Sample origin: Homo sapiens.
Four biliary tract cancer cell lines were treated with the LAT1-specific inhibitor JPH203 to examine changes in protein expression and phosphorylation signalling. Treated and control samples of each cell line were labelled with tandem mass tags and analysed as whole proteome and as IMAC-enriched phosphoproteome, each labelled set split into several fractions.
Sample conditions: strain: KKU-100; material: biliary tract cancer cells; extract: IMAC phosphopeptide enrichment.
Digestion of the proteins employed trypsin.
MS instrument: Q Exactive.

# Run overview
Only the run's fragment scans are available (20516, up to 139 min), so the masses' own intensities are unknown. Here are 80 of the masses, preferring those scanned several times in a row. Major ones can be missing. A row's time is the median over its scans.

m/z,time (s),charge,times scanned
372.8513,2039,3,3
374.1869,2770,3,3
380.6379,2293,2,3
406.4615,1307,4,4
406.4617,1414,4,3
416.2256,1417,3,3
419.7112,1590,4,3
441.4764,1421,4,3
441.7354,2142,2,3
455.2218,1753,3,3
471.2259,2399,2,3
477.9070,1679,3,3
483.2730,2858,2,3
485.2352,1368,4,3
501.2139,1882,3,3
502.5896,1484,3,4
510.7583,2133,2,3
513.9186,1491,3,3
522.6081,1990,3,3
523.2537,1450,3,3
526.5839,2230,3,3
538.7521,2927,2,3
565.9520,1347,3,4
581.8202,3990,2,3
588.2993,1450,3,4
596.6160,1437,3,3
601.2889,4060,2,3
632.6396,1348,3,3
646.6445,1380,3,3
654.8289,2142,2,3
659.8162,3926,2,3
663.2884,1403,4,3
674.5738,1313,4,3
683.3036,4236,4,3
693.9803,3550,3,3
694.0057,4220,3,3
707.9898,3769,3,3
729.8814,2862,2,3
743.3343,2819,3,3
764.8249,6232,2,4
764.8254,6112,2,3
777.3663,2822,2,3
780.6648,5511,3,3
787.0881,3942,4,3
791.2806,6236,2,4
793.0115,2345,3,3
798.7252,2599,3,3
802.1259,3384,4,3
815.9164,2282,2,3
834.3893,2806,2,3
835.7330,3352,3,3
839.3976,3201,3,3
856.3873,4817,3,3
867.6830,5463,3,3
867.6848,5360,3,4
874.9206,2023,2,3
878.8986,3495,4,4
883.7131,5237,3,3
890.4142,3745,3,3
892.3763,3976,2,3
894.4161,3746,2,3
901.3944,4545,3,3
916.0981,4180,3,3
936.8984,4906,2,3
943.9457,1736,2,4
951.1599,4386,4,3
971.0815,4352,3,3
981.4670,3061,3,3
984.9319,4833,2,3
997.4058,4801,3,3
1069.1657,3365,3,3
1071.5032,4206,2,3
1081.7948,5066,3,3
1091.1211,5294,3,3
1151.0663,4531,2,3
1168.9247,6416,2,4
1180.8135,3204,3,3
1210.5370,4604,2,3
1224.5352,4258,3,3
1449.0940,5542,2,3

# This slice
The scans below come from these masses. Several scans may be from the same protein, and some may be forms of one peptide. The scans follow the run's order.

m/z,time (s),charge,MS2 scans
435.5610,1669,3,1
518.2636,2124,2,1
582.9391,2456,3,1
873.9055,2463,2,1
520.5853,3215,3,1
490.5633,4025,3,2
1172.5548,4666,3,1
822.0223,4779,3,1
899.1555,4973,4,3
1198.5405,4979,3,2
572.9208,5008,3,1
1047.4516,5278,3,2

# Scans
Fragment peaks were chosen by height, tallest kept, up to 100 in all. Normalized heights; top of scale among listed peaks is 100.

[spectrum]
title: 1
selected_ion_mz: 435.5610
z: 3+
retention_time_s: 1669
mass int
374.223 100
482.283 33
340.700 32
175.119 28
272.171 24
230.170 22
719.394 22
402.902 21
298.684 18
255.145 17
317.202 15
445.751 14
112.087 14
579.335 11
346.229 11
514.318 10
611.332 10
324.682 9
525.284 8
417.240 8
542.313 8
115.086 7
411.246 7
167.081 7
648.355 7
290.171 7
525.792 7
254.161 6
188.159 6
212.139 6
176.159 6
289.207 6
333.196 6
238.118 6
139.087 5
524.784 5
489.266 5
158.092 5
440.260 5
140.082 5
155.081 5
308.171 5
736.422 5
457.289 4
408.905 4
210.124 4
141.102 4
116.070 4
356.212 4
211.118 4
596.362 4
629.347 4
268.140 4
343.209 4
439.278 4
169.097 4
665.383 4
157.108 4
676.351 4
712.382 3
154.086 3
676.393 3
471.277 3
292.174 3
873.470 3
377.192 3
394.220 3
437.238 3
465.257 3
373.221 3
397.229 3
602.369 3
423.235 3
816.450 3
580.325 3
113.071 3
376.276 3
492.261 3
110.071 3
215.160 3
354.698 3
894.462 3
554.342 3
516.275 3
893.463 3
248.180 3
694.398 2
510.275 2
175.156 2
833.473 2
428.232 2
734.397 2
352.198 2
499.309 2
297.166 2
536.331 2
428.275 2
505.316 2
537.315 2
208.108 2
Peak identities: 175.119 is y(1); 272.171 is y(2); 230.170 is intact tag; 402.902 is p-H3PO4+++; 255.145 is y(2)-NH3; 317.202 is b(1); 445.751 is y(8)-H3PO4++; 112.087 is immonium R-NH3; 324.682 is y(6)-NH3++; 411.246 is y(7)++; 648.355 is y(6)-NH3; 254.161 is y(2)-H2O; 289.207 is a(1); 333.196 is y(6)++; 158.092 is y(1)-NH3; 665.383 is y(6); 157.108 is y(1)-H2O; 352.198 is y(3)-NH3
Interpretation: [TMT6plex]-SS[Phospho]RPAQPPR
Reliability: 80%
Not ruled out: [TMT6plex]-S[Phospho]SRPAQPPR (confidence 10%)
Protein: Glycosylated lysosomal membrane protein (GLMP, Q8WWB7)

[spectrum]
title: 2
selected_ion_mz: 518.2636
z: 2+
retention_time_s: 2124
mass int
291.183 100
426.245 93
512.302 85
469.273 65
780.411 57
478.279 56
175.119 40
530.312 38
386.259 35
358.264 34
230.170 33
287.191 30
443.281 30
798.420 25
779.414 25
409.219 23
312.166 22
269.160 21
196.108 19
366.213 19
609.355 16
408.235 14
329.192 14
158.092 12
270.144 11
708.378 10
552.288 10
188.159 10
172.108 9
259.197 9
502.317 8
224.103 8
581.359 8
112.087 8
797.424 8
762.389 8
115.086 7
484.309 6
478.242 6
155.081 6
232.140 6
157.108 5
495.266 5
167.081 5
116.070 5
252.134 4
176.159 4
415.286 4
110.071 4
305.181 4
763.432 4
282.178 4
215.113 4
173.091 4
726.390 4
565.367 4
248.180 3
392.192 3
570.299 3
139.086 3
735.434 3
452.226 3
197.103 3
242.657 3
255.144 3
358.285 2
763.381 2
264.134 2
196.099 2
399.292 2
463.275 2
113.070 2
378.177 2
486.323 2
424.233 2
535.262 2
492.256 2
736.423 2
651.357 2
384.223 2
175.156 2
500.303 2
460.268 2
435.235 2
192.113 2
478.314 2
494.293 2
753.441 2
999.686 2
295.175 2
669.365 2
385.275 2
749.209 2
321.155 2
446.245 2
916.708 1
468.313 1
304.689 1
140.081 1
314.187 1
Peak identities: 426.245 is y(4); 512.302 is b(4)-H3PO4; 469.273 is p-H3PO4++; 175.119 is y(1); 386.259 is b(2); 358.264 is a(2); 230.170 is intact tag; 287.191 is b(1); 443.281 is b(3); 409.219 is y(4)-NH3; 312.166 is y(3)-NH3; 609.355 is b(5)-H3PO4; 408.235 is y(4)-H2O; 329.192 is y(3); 158.092 is y(1)-NH3; 552.288 is y(6)-H3PO4; 259.197 is a(1); 112.087 is immonium R-NH3; 155.081 is internal PG; 232.140 is y(2); 157.108 is y(1)-H2O; 495.266 is y(5)-H3PO4; 252.134 is internal PPG; 415.286 is a(3); 763.432 is b(7)-H3PO4; 215.113 is y(2)-NH3; 651.357 is y(7)-H3PO4
Interpretation: [TMT6plex]-GVGS[Phospho]PPGR
Reliability: 99%
Protein: Histone-lysine N-methyltransferase NSD2 (NSD2, O96028)

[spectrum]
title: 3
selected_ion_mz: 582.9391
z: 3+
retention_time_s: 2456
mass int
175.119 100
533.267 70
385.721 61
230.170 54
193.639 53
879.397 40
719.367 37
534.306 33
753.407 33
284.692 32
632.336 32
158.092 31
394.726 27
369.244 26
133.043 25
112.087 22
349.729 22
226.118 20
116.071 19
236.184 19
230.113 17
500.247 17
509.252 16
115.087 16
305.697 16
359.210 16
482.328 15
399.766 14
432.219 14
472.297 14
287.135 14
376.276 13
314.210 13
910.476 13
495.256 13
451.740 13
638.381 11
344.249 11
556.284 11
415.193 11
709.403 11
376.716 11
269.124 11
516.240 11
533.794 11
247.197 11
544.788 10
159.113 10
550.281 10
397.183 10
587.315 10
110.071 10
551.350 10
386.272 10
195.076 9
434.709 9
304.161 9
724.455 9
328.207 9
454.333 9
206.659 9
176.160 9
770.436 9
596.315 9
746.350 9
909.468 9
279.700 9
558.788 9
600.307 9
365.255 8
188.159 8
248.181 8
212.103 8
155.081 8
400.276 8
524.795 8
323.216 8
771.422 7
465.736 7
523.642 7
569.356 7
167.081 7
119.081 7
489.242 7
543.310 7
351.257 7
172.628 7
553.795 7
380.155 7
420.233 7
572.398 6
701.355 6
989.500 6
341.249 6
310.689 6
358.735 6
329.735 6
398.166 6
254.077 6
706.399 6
Peak identities: 175.119 is y(1); 533.267 is y(4); 385.721 is b(5)-H3PO4++; 230.170 is intact tag; 193.639 is b(1)++; 879.397 is y(7); 719.367 is y(6); 284.692 is b(3)-H3PO4++; 632.336 is y(5); 158.092 is y(1)-NH3; 133.043 is immonium C(cam); 112.087 is immonium R-NH3; 230.113 is internal TQ; 509.252 is b(7)-H3PO4++; 482.328 is b(2)-NH3; 432.219 is y(3); 287.135 is y(2)-NH3; 415.193 is y(3)-NH3; 516.240 is y(4)-NH3; 550.281 is p-H3PO4+++; 386.272 is b(1); 434.709 is b(5)++; 304.161 is y(2); 328.207 is b(4)-H3PO4++; 770.436 is b(5)-H3PO4; 558.788 is b(8)-H3PO4++; 212.103 is internal TQ-H2O; 465.736 is b(6)-H3PO4++; 701.355 is y(6)-H2O
Interpretation: [TMT6plex]-RLS[Phospho]SDC[Carbamidomethyl]SVTQER
Reliability: 90%
Not ruled out: [TMT6plex]-RLSS[Phospho]DC[Carbamidomethyl]SVTQER (confidence 10%)
Protein: Serine/threonine-protein kinase Nek4 (NEK4, P51957)

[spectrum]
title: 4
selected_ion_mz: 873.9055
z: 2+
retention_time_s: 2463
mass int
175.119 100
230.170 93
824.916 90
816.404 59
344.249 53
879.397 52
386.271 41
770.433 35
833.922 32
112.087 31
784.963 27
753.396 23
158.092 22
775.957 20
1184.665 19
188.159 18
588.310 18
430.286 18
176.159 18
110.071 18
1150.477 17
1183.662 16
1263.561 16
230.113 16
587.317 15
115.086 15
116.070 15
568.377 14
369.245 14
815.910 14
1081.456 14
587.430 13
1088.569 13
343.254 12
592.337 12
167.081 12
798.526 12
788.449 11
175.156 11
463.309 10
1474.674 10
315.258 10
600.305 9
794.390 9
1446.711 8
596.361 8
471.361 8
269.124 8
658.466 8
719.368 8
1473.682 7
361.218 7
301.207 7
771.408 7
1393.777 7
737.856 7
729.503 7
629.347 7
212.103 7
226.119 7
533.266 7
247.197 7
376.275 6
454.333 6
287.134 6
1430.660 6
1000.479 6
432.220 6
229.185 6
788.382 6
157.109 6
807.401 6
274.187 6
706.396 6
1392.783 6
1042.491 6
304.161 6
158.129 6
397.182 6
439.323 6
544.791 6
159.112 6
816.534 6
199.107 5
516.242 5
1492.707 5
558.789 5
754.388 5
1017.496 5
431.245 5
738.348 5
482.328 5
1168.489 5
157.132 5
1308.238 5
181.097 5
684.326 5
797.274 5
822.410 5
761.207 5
The same neutral mass as scan 3, at another charge and at about the same time. Shared peaks include scan 3's b(1), y(1), y(2), y(3), y(4), y(6) and y(7).
Peak identities: 175.119 is y(1); 230.170 is intact tag; 824.916 is p-H3PO4++; 879.397 is y(7); 386.271 is b(1); 770.433 is b(5)-H3PO4; 112.087 is immonium R-NH3; 158.092 is y(1)-NH3; 1150.477 is y(10)-H3PO4; 1263.561 is y(11)-H3PO4; 568.377 is b(3)-H3PO4; 1081.456 is y(9); 471.361 is a(2); 719.368 is y(6); 737.856 is b(11)-H3PO4++; 533.266 is y(4); 287.134 is y(2)-NH3; 432.220 is y(3); 157.109 is y(1)-H2O; 304.161 is y(2); 516.242 is y(4)-NH3; 558.789 is b(8)-H3PO4++; 1017.496 is b(7)-H3PO4; 482.328 is b(2)-NH3
Interpretation: [TMT6plex]-RLS[Phospho]SDC[Carbamidomethyl]SVTQER
Reliability: 98%
Protein: Serine/threonine-protein kinase Nek4 (NEK4, P51957)

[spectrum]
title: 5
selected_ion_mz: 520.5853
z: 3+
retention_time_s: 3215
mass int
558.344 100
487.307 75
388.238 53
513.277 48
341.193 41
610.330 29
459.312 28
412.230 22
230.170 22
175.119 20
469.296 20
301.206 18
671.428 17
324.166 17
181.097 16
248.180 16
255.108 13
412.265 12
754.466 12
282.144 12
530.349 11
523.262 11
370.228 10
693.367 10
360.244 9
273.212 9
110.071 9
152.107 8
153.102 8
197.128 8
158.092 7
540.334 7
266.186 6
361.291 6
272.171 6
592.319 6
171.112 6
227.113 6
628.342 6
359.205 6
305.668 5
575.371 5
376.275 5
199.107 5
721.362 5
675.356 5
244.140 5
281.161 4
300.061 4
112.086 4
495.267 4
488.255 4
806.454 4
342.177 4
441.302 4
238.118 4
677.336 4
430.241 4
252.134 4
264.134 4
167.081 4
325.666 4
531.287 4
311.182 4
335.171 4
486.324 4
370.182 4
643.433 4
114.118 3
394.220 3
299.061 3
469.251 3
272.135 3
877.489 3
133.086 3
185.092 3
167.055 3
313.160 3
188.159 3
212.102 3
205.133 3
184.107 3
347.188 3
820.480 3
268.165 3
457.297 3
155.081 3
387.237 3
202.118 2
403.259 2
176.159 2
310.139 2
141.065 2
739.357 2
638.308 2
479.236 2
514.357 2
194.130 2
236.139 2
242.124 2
Peak identities: 558.344 is b(4); 487.307 is b(3); 388.238 is b(2); 513.277 is y(5)-H3PO4; 341.193 is y(3)-H3PO4; 610.330 is y(6)-H3PO4; 459.312 is a(3); 412.230 is y(4)-H3PO4; 230.170 is intact tag; 175.119 is y(1); 469.296 is b(3)-H2O; 301.206 is b(1); 671.428 is b(5); 181.097 is internal PT-H2O; 754.466 is b(6)-H3PO4; 530.349 is a(4); 370.228 is b(2)-H2O; 360.244 is a(2); 273.212 is a(1); 158.092 is y(1)-NH3; 540.334 is b(4)-H2O; 171.112 is internal VA; 305.668 is y(6)-H3PO4++; 199.107 is internal PT; 244.140 is y(2)-H3PO4; 112.086 is immonium R-NH3; 643.433 is a(5)
Interpretation: [TMT6plex]-ASVALT[Phospho]PTAPS[Phospho]R
Reliability: 55%
Not ruled out: [TMT6plex]-ASVALT[Phospho]PT[Phospho]APSR (confidence 45%)
Protein: Protein ITPRID2 (ITPRID2, P28290)

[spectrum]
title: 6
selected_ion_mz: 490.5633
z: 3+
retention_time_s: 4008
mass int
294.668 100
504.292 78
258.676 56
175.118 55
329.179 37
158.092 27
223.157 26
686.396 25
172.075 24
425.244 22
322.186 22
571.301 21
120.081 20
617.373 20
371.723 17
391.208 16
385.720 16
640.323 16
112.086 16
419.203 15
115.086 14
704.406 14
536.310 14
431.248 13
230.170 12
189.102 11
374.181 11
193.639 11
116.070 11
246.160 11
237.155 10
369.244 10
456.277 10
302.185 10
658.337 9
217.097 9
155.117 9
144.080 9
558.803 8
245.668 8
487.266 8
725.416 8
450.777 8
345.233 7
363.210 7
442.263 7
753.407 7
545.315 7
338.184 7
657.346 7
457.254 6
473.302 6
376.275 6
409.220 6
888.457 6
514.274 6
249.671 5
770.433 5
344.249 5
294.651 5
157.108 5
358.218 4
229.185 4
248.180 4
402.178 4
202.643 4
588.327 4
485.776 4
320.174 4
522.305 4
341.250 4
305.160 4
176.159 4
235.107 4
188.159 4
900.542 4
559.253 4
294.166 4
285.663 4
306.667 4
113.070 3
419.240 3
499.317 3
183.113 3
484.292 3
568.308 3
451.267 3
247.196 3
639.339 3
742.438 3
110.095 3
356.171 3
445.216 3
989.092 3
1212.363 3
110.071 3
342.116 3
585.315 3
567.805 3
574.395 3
Peak identities: 294.668 is b(3)++; 504.292 is y(4)-H3PO4; 175.118 is y(1); 329.179 is b(4)-H3PO4++; 158.092 is y(1)-NH3; 322.186 is y(2); 571.301 is b(3)-NH3; 120.081 is immonium F; 617.373 is y(5)-H3PO4; 391.208 is y(3)-H3PO4; 385.720 is b(5)-H3PO4++; 112.086 is immonium R-NH3; 230.170 is intact tag; 193.639 is b(1)++; 237.155 is b(2)++; 456.277 is b(2)-NH3; 442.263 is b(6)-H3PO4++; 657.346 is b(4)-H3PO4; 473.302 is b(2); 770.433 is b(5)-H3PO4; 157.108 is y(1)-H2O; 588.327 is b(3); 305.160 is y(2)-NH3; 285.663 is b(3)-H2O++
Interpretation: [TMT6plex]-RSDS[Phospho]LLS[Phospho]FR
Reliability: 99%
Protein: Cdc42 effector protein 1 (CDC42EP1, Q00587)

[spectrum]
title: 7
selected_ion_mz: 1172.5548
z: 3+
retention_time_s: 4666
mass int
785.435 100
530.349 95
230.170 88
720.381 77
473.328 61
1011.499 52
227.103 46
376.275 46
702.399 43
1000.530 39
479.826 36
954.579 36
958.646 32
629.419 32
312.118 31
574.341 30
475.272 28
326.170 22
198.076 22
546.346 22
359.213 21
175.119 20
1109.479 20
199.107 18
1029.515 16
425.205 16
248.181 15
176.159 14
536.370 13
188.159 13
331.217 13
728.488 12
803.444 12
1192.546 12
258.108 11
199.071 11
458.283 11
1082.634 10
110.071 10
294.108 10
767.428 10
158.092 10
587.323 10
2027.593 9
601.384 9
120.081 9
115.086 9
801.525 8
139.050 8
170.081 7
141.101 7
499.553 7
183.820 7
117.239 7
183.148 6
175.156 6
Peak identities: 785.435 is b(6)-H3PO4; 530.349 is y(3); 230.170 is intact tag; 473.328 is y(2); 376.275 is y(1); 702.399 is b(5); 954.579 is y(7); 629.419 is y(4); 574.341 is b(4); 475.272 is b(3); 326.170 is internal PDL; 546.346 is a(4); 331.217 is b(1); 728.488 is y(5); 1192.546 is b(9); 258.108 is internal DAA; 1082.634 is y(9)
Interpretation: [TMT6plex]-TGSVQT[Phospho]PPDLES[Phospho]SEEVDAAEGAPEVVGPK[TMT6plex] as its M+2 isotope
Reliability: 45%
Not ruled out: [TMT6plex]-TGSVQT[Phospho]PPDLESS[Phospho]EEVDAAEGAPEVVGPK[TMT6plex] as its M+2 isotope (confidence 35%); [TMT6plex]-TGSVQTPPDLES[Phospho]S[Phospho]EEVDAAEGAPEVVGPK[TMT6plex] as its M+2 isotope (confidence 10%)
Protein: Protein ITPRID2 (ITPRID2, P28290)

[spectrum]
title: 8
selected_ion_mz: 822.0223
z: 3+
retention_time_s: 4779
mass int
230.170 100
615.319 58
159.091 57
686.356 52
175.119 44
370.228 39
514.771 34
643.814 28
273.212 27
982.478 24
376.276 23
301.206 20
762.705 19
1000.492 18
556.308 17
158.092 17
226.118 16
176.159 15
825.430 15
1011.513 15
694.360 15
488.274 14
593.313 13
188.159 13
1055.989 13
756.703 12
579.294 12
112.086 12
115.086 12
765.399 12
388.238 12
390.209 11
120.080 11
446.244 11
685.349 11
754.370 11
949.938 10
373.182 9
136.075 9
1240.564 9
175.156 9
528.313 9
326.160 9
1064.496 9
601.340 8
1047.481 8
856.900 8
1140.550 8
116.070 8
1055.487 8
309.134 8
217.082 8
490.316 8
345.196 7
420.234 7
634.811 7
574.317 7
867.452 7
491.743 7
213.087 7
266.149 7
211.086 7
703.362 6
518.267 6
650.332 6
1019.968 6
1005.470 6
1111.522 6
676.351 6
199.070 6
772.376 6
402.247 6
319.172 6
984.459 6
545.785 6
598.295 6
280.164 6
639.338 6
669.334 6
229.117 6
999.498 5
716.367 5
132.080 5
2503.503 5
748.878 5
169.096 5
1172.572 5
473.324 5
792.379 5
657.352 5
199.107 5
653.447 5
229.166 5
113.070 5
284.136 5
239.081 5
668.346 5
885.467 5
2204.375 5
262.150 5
Peak identities: 230.170 is intact tag; 615.319 is y(6); 159.091 is immonium W; 686.356 is y(7); 175.119 is y(1); 370.228 is b(2)-H3PO4; 514.771 is y(9)++; 643.814 is y(11)++; 273.212 is a(1); 301.206 is b(1); 556.308 is b(3)-H3PO4; 158.092 is y(1)-NH3; 226.118 is internal PQ; 825.430 is y(8)-NH3; 1011.513 is y(9)-NH3; 579.294 is y(10)++; 112.086 is immonium R-NH3; 390.209 is y(4); 685.349 is b(4)-H3PO4; 949.938 is y(16)-H3PO4++; 373.182 is y(4)-NH3; 856.900 is y(15)-H3PO4++; 1140.550 is y(10)-NH3; 634.811 is y(11)-H2O++; 518.267 is y(5); 319.172 is y(3); 598.295 is y(6)-NH3; 669.334 is y(7)-NH3; 229.117 is internal LD; 169.096 is internal AP; 792.379 is y(14)-H3PO4++; 668.346 is y(7)-H2O; 262.150 is y(2)
Interpretation: [TMT6plex]-AS[Phospho]WES[Phospho]LDEEWRAPQAGSR
Reliability: 99%
Protein: Cdc42 effector protein 1 (CDC42EP1, Q00587)

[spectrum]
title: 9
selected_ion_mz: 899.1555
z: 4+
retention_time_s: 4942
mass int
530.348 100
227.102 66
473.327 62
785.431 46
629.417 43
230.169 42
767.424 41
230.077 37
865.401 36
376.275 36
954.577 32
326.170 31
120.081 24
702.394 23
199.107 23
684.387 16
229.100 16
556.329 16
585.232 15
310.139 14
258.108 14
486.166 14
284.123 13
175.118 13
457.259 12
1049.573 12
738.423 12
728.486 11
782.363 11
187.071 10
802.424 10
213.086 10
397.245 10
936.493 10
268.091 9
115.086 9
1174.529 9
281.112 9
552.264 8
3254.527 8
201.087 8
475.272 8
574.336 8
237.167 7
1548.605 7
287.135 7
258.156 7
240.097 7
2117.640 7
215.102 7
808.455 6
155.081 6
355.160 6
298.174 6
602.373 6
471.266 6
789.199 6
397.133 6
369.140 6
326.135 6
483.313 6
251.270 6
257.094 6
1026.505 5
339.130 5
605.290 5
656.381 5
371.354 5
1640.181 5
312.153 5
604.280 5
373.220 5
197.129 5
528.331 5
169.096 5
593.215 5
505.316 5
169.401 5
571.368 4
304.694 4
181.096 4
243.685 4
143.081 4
Peak identities: 530.348 is y(3); 473.327 is y(2); 785.431 is b(6)-H3PO4; 629.417 is y(4); 230.169 is intact tag; 865.401 is b(6)-H2O; 376.275 is y(1); 954.577 is y(7); 326.170 is internal PDL; 702.394 is b(5); 684.387 is b(5)-H2O; 556.329 is b(4)-H2O; 310.139 is internal PPD; 258.108 is internal DAA; 457.259 is b(3)-H2O; 728.486 is y(5); 1174.529 is b(9)-H2O; 552.264 is internal PPDLE; 475.272 is b(3); 574.336 is b(4); 237.167 is y(2)++; 355.160 is internal EGAP
Interpretation: [TMT6plex]-TGSVQT[Phospho]PPDLES[Phospho]S[Phospho]EEVDAAEGAPEVVGPK[TMT6plex]
Reliability: 60%
Not ruled out: [TMT6plex]-TGS[Phospho]VQT[Phospho]PPDLES[Phospho]SEEVDAAEGAPEVVGPK[TMT6plex] (confidence 5%); [TMT6plex]-TGS[Phospho]VQT[Phospho]PPDLESS[Phospho]EEVDAAEGAPEVVGPK[TMT6plex] (confidence 5%)
Protein: Protein ITPRID2 (ITPRID2, P28290), if the peptide is right

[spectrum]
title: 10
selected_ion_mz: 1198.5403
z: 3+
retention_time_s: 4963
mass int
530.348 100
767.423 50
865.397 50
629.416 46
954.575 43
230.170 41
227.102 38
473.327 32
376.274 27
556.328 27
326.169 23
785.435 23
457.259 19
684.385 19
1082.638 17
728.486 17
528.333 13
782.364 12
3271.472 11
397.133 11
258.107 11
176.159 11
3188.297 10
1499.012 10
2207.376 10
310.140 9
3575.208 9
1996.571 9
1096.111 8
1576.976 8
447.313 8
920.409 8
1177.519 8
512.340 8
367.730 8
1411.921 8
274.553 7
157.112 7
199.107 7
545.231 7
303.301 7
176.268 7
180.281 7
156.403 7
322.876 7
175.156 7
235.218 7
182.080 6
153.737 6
Peak identities: 530.348 is y(3); 865.397 is b(6)-H2O; 629.416 is y(4); 954.575 is y(7); 230.170 is intact tag; 227.102 is internal PE; 473.327 is y(2); 376.274 is y(1); 556.328 is b(4)-H3PO4; 326.169 is internal PDL; 785.435 is b(6)-H3PO4; 457.259 is b(3)-H3PO4; 684.385 is b(5)-H3PO4; 1082.638 is y(9); 728.486 is y(5); 782.364 is b(5); 258.107 is internal DAA; 310.140 is internal PPD; 512.340 is y(3)-H2O; 199.107 is internal TP
Interpretation: [TMT6plex]-TGS[Phospho]VQTPPDLES[Phospho]S[Phospho]EEVDAAEGAPEVVGPK[TMT6plex]
Reliability: 35%
Not ruled out: [TMT6plex]-TGS[Phospho]VQT[Phospho]PPDLES[Phospho]SEEVDAAEGAPEVVGPK[TMT6plex] (confidence 20%); [TMT6plex]-TGS[Phospho]VQT[Phospho]PPDLESS[Phospho]EEVDAAEGAPEVVGPK[TMT6plex] (confidence 15%); [TMT6plex]-T[Phospho]GSVQTPPDLES[Phospho]S[Phospho]EEVDAAEGAPEVVGPK[TMT6plex] (confidence 10%)
Protein: Protein ITPRID2 (ITPRID2, P28290), if the peptide is right

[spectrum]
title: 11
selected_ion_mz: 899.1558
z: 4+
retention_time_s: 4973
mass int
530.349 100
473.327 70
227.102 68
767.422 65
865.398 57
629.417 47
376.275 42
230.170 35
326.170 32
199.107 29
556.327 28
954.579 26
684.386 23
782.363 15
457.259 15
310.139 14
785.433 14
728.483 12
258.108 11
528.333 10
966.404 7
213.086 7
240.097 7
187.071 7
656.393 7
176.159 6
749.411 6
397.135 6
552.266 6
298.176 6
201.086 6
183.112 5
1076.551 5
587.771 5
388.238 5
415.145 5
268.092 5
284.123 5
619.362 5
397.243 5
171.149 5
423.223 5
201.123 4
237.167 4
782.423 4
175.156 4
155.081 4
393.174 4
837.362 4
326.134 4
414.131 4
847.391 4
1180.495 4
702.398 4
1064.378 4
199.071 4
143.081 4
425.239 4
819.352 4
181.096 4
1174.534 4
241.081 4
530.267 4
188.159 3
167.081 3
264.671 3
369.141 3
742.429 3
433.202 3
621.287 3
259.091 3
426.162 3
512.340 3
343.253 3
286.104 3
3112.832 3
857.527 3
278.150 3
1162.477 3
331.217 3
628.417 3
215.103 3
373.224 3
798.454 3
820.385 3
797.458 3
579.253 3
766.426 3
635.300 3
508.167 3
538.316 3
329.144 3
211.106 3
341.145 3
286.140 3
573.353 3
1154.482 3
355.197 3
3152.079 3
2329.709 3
Peak identities: 530.349 is y(3); 473.327 is y(2); 227.102 is internal PE; 865.398 is b(6)-H3PO4; 629.417 is y(4); 376.275 is y(1); 230.170 is intact tag; 326.170 is internal PDL; 199.107 is internal PE-CO; 556.327 is b(4)-H3PO4; 954.579 is y(7); 684.386 is b(5)-H3PO4; 782.363 is b(5); 457.259 is b(3)-H3PO4; 310.139 is internal PPD; 728.483 is y(5); 258.108 is internal DAA; 213.086 is internal PD; 187.071 is internal DA; 552.266 is internal PPDLE; 201.086 is internal AE; 388.238 is b(2); 423.223 is internal PPDL; 237.167 is y(2)++; 155.081 is internal GP; 143.081 is internal AA; 425.239 is internal PEVV; 1174.534 is b(9)-H3PO4; 241.081 is internal EE-H2O; 259.091 is internal EE; 512.340 is y(3)-H2O; 857.527 is y(6); 331.217 is b(1); 215.103 is internal VD; 329.144 is internal AAEG; 286.140 is internal VDA
Interpretation: [TMT6plex]-TGS[Phospho]VQT[Phospho]PPDLES[Phospho]SEEVDAAEGAPEVVGPK[TMT6plex]
Reliability: 50%
Not ruled out: [TMT6plex]-TGS[Phospho]VQT[Phospho]PPDLESS[Phospho]EEVDAAEGAPEVVGPK[TMT6plex] (confidence 50%)
Protein: Protein ITPRID2 (ITPRID2, P28290)

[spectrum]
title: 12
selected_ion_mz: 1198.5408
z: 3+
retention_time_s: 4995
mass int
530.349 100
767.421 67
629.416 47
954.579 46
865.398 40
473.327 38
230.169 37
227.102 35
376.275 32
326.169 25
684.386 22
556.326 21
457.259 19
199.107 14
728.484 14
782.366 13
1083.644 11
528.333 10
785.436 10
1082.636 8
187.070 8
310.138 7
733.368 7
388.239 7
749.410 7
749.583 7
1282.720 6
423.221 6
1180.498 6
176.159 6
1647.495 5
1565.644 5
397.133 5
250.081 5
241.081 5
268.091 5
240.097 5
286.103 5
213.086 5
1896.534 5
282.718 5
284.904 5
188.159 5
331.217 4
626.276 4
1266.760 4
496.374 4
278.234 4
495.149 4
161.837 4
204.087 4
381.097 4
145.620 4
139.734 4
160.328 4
Peak identities: 530.349 is y(3); 629.416 is y(4); 954.579 is y(7); 865.398 is b(6)-H3PO4; 473.327 is y(2); 230.169 is intact tag; 227.102 is internal PE; 376.275 is y(1); 326.169 is internal PDL; 684.386 is b(5)-H3PO4; 556.326 is b(4)-H3PO4; 457.259 is b(3)-H3PO4; 199.107 is internal PE-CO; 728.484 is y(5); 782.366 is b(5); 1083.644 is y(9) isotope; 1082.636 is y(9); 187.070 is internal DA; 310.138 is internal PPD; 388.239 is b(2); 1282.720 is y(11); 423.221 is internal PPDL; 213.086 is internal PD; 331.217 is b(1)
Interpretation: [TMT6plex]-TGS[Phospho]VQT[Phospho]PPDLES[Phospho]SEEVDAAEGAPEVVGPK[TMT6plex]
Reliability: 40%
Not ruled out: [TMT6plex]-TGS[Phospho]VQT[Phospho]PPDLESS[Phospho]EEVDAAEGAPEVVGPK[TMT6plex] (confidence 40%); [TMT6plex]-TGS[Phospho]VQTPPDLES[Phospho]S[Phospho]EEVDAAEGAPEVVGPK[TMT6plex] (confidence 15%)
Protein: Protein ITPRID2 (ITPRID2, P28290)

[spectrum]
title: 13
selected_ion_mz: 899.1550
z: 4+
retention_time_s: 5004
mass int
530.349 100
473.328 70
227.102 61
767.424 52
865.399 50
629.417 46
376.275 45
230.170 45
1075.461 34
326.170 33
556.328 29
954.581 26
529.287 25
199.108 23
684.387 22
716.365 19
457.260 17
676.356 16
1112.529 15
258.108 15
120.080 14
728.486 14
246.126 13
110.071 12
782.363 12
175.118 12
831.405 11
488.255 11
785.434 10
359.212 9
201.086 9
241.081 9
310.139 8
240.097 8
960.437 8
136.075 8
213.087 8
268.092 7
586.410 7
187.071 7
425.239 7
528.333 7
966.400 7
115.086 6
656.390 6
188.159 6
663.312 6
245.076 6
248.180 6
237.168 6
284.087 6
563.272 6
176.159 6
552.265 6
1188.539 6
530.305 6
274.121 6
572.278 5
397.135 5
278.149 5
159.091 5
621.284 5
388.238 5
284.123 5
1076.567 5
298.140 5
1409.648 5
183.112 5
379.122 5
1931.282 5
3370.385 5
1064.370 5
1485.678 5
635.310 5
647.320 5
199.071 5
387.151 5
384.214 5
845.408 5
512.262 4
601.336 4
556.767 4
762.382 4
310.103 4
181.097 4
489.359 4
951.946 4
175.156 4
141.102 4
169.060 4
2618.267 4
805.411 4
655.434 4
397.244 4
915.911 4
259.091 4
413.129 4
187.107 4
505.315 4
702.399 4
Peak identities: 530.349 is y(3); 473.328 is y(2); 865.399 is b(6)-H3PO4; 629.417 is y(4); 376.275 is y(1); 230.170 is intact tag; 326.170 is internal PDL; 556.328 is b(4)-H3PO4; 954.581 is y(7); 684.387 is b(5)-H3PO4; 457.260 is b(3)-H3PO4; 258.108 is internal DAA; 728.486 is y(5); 782.363 is b(5); 310.139 is internal PPD; 425.239 is internal PEVV; 237.168 is y(2)++; 552.265 is internal PPDLE; 388.238 is b(2); 298.140 is internal APE; 387.151 is internal DAAE
Interpretation: [TMT6plex]-TGS[Phospho]VQT[Phospho]PPDLES[Phospho]SEEVDAAEGAPEVVGPK[TMT6plex]
Reliability: 45%
Not ruled out: [TMT6plex]-TGS[Phospho]VQT[Phospho]PPDLESS[Phospho]EEVDAAEGAPEVVGPK[TMT6plex] (confidence 35%); [TMT6plex]-TGS[Phospho]VQTPPDLES[Phospho]S[Phospho]EEVDAAEGAPEVVGPK[TMT6plex] (confidence 10%)
Protein: Protein ITPRID2 (ITPRID2, P28290)

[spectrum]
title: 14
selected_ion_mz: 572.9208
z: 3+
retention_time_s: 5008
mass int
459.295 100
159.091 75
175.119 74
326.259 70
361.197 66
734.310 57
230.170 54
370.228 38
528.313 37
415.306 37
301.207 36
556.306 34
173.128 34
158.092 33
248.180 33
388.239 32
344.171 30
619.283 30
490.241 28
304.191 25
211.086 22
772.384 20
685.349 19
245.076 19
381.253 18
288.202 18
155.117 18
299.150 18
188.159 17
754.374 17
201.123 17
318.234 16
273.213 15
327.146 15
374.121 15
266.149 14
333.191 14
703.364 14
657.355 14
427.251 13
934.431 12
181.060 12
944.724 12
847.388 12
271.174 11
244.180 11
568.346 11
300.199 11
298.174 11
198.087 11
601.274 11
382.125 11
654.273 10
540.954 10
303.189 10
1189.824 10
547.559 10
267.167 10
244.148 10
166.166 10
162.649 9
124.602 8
Peak identities: 159.091 is immonium W; 175.119 is y(1); 361.197 is y(2); 734.310 is y(5); 230.170 is intact tag; 370.228 is b(2)-H2O; 301.207 is b(1); 556.306 is b(3)-H2O; 158.092 is y(1)-NH3; 388.239 is b(2); 344.171 is y(2)-NH3; 619.283 is y(4); 490.241 is y(3); 772.384 is b(5)-H3PO4; 685.349 is b(4)-H2O; 245.076 is internal DE; 273.213 is a(1); 374.121 is internal DEE; 703.364 is b(4); 847.388 is y(6); 601.274 is y(4)-H2O
Interpretation: [TMT6plex]-ASWES[Phospho]LDEEWR
Reliability: 50%
Not ruled out: [TMT6plex]-AS[Phospho]WESLDEEWR (confidence 50%)
Protein: Cdc42 effector protein 1 (CDC42EP1, Q00587)

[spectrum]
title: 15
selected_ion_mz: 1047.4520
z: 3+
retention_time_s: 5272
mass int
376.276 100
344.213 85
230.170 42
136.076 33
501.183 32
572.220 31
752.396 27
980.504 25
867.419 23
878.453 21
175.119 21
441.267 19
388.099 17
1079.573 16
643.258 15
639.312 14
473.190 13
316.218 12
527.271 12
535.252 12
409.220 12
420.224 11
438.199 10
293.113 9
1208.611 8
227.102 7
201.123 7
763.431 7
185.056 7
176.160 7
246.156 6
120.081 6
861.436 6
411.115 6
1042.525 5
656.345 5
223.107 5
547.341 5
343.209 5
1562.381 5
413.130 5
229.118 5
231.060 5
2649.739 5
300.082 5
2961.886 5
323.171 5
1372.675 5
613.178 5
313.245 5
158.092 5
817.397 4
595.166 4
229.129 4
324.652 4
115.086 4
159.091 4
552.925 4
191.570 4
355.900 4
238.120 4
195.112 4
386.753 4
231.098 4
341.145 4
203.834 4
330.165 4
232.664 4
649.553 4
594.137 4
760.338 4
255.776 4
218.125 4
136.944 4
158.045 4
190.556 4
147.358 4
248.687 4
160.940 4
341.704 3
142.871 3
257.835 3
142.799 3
Peak identities: 344.213 is b(1); 230.170 is intact tag; 136.076 is immonium Y; 752.396 is y(6); 980.504 is y(8); 867.419 is y(7); 878.453 is b(6); 175.119 is y(1); 441.267 is b(2); 1079.573 is y(9); 639.312 is y(5); 316.218 is a(1); 535.252 is internal PPPQD; 409.220 is y(3); 420.224 is internal PPPQ; 438.199 is internal PPQD; 1208.611 is y(10); 763.431 is b(5); 246.156 is y(2); 861.436 is b(6)-NH3; 323.171 is internal PPQ; 158.092 is y(1)-NH3; 229.129 is y(2)-NH3; 341.145 is internal PQD; 330.165 is internal DLT
Interpretation: [TMT6plex]-NPPPQDY[Phospho]ESDDDSYEVLDLTEYAR
Reliability: 45%
Not ruled out: [TMT6plex]-NPPPQDYES[Phospho]DDDSYEVLDLTEYAR (confidence 20%); [TMT6plex]-NPPPQDYESDDDS[Phospho]YEVLDLTEYAR (confidence 15%); [TMT6plex]-NPPPQDYESDDDSY[Phospho]EVLDLTEYAR (confidence 15%)
Protein: FUN14 domain-containing protein 1 (FUNDC1, Q8IVP5)

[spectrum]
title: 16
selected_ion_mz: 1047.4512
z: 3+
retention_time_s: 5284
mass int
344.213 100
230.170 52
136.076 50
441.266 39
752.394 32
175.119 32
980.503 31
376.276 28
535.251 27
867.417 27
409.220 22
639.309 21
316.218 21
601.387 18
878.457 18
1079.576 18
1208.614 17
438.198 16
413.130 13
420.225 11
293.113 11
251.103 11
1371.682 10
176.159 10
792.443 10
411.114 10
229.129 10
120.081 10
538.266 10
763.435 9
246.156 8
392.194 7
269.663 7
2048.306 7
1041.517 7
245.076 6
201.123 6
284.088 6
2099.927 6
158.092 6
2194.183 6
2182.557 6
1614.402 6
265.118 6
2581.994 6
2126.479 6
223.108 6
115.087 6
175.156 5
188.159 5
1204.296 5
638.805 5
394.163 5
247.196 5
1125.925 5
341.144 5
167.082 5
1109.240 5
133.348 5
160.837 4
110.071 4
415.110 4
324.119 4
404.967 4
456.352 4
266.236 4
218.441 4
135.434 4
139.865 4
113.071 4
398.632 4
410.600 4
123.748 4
Peak identities: 344.213 is b(1); 230.170 is intact tag; 136.076 is immonium Y; 441.266 is b(2); 752.394 is y(6); 175.119 is y(1); 980.503 is y(8); 535.251 is internal PPPQD; 867.417 is y(7); 409.220 is y(3); 639.309 is y(5); 316.218 is a(1); 878.457 is b(6); 1079.576 is y(9); 1208.614 is y(10); 438.198 is internal PPQD; 420.225 is internal PPPQ; 293.113 is internal YE; 251.103 is internal SY; 1371.682 is y(11); 229.129 is y(2)-NH3; 538.266 is y(4); 763.435 is b(5); 246.156 is y(2); 392.194 is y(3)-NH3; 1041.517 is b(7); 158.092 is y(1)-NH3; 265.118 is internal YE-CO; 223.108 is internal SY-CO; 394.163 is internal TEY; 341.144 is internal PQD
Interpretation: [TMT6plex]-NPPPQDYES[Phospho]DDDSYEVLDLTEYAR
Reliability: 55%
Not ruled out: [TMT6plex]-NPPPQDYESDDDS[Phospho]YEVLDLTEYAR (confidence 40%)
Protein: FUN14 domain-containing protein 1 (FUNDC1, Q8IVP5)

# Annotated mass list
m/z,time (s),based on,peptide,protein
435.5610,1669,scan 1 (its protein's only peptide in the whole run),[TMT6plex]-SS[Phospho]RPAQPPR (site uncertain),GLMP (rests on one peptide)
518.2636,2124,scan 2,[TMT6plex]-GVGS[Phospho]PPGR,NSD2
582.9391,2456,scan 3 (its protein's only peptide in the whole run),[TMT6plex]-RLS[Phospho]SDC[Carbamidomethyl]SVTQER (site uncertain),NEK4 (rests on one peptide)
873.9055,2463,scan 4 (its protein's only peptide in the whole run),[TMT6plex]-RLS[Phospho]SDC[Carbamidomethyl]SVTQER,NEK4 (rests on one peptide)
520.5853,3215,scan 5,[TMT6plex]-ASVALT[Phospho]PTAPS[Phospho]R (site uncertain),ITPRID2
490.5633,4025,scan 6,[TMT6plex]-RSDS[Phospho]LLS[Phospho]FR,CDC42EP1
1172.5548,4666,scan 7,[TMT6plex]-TGSVQT[Phospho]PPDLES[Phospho]SEEVDAAEGAPEVVGPK[TMT6plex] as its M+2 isotope (site uncertain),ITPRID2
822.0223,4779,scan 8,[TMT6plex]-AS[Phospho]WES[Phospho]LDEEWRAPQAGSR,CDC42EP1
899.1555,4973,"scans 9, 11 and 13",[TMT6plex]-TGSVQT[Phospho]PPDLES[Phospho]S[Phospho]EEVDAAEGAPEVVGPK[TMT6plex] (uncertain),"ITPRID2, if the peptide is right"
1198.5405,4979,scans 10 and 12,[TMT6plex]-TGS[Phospho]VQT[Phospho]PPDLES[Phospho]SEEVDAAEGAPEVVGPK[TMT6plex] (site uncertain),ITPRID2
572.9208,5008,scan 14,[TMT6plex]-ASWES[Phospho]LDEEWR (site uncertain),CDC42EP1
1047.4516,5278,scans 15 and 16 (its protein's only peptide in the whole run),[TMT6plex]-NPPPQDYES[Phospho]DDDSYEVLDLTEYAR (site uncertain),FUNDC1 (rests on one peptide)

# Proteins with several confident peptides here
- Scans 5, 7, 11, 12 and 13: 2 peptides of Protein ITPRID2 (ITPRID2, P28290). These scans cover residues 1151-1191 of its 1259 residues. Scans 9 and 10 may belong here too.
- Scans 6, 8 and 14: 3 peptides of Cdc42 effector protein 1 (CDC42EP1, Q00587). These scans cover residues 189-197 and 349-366 of its 391 residues.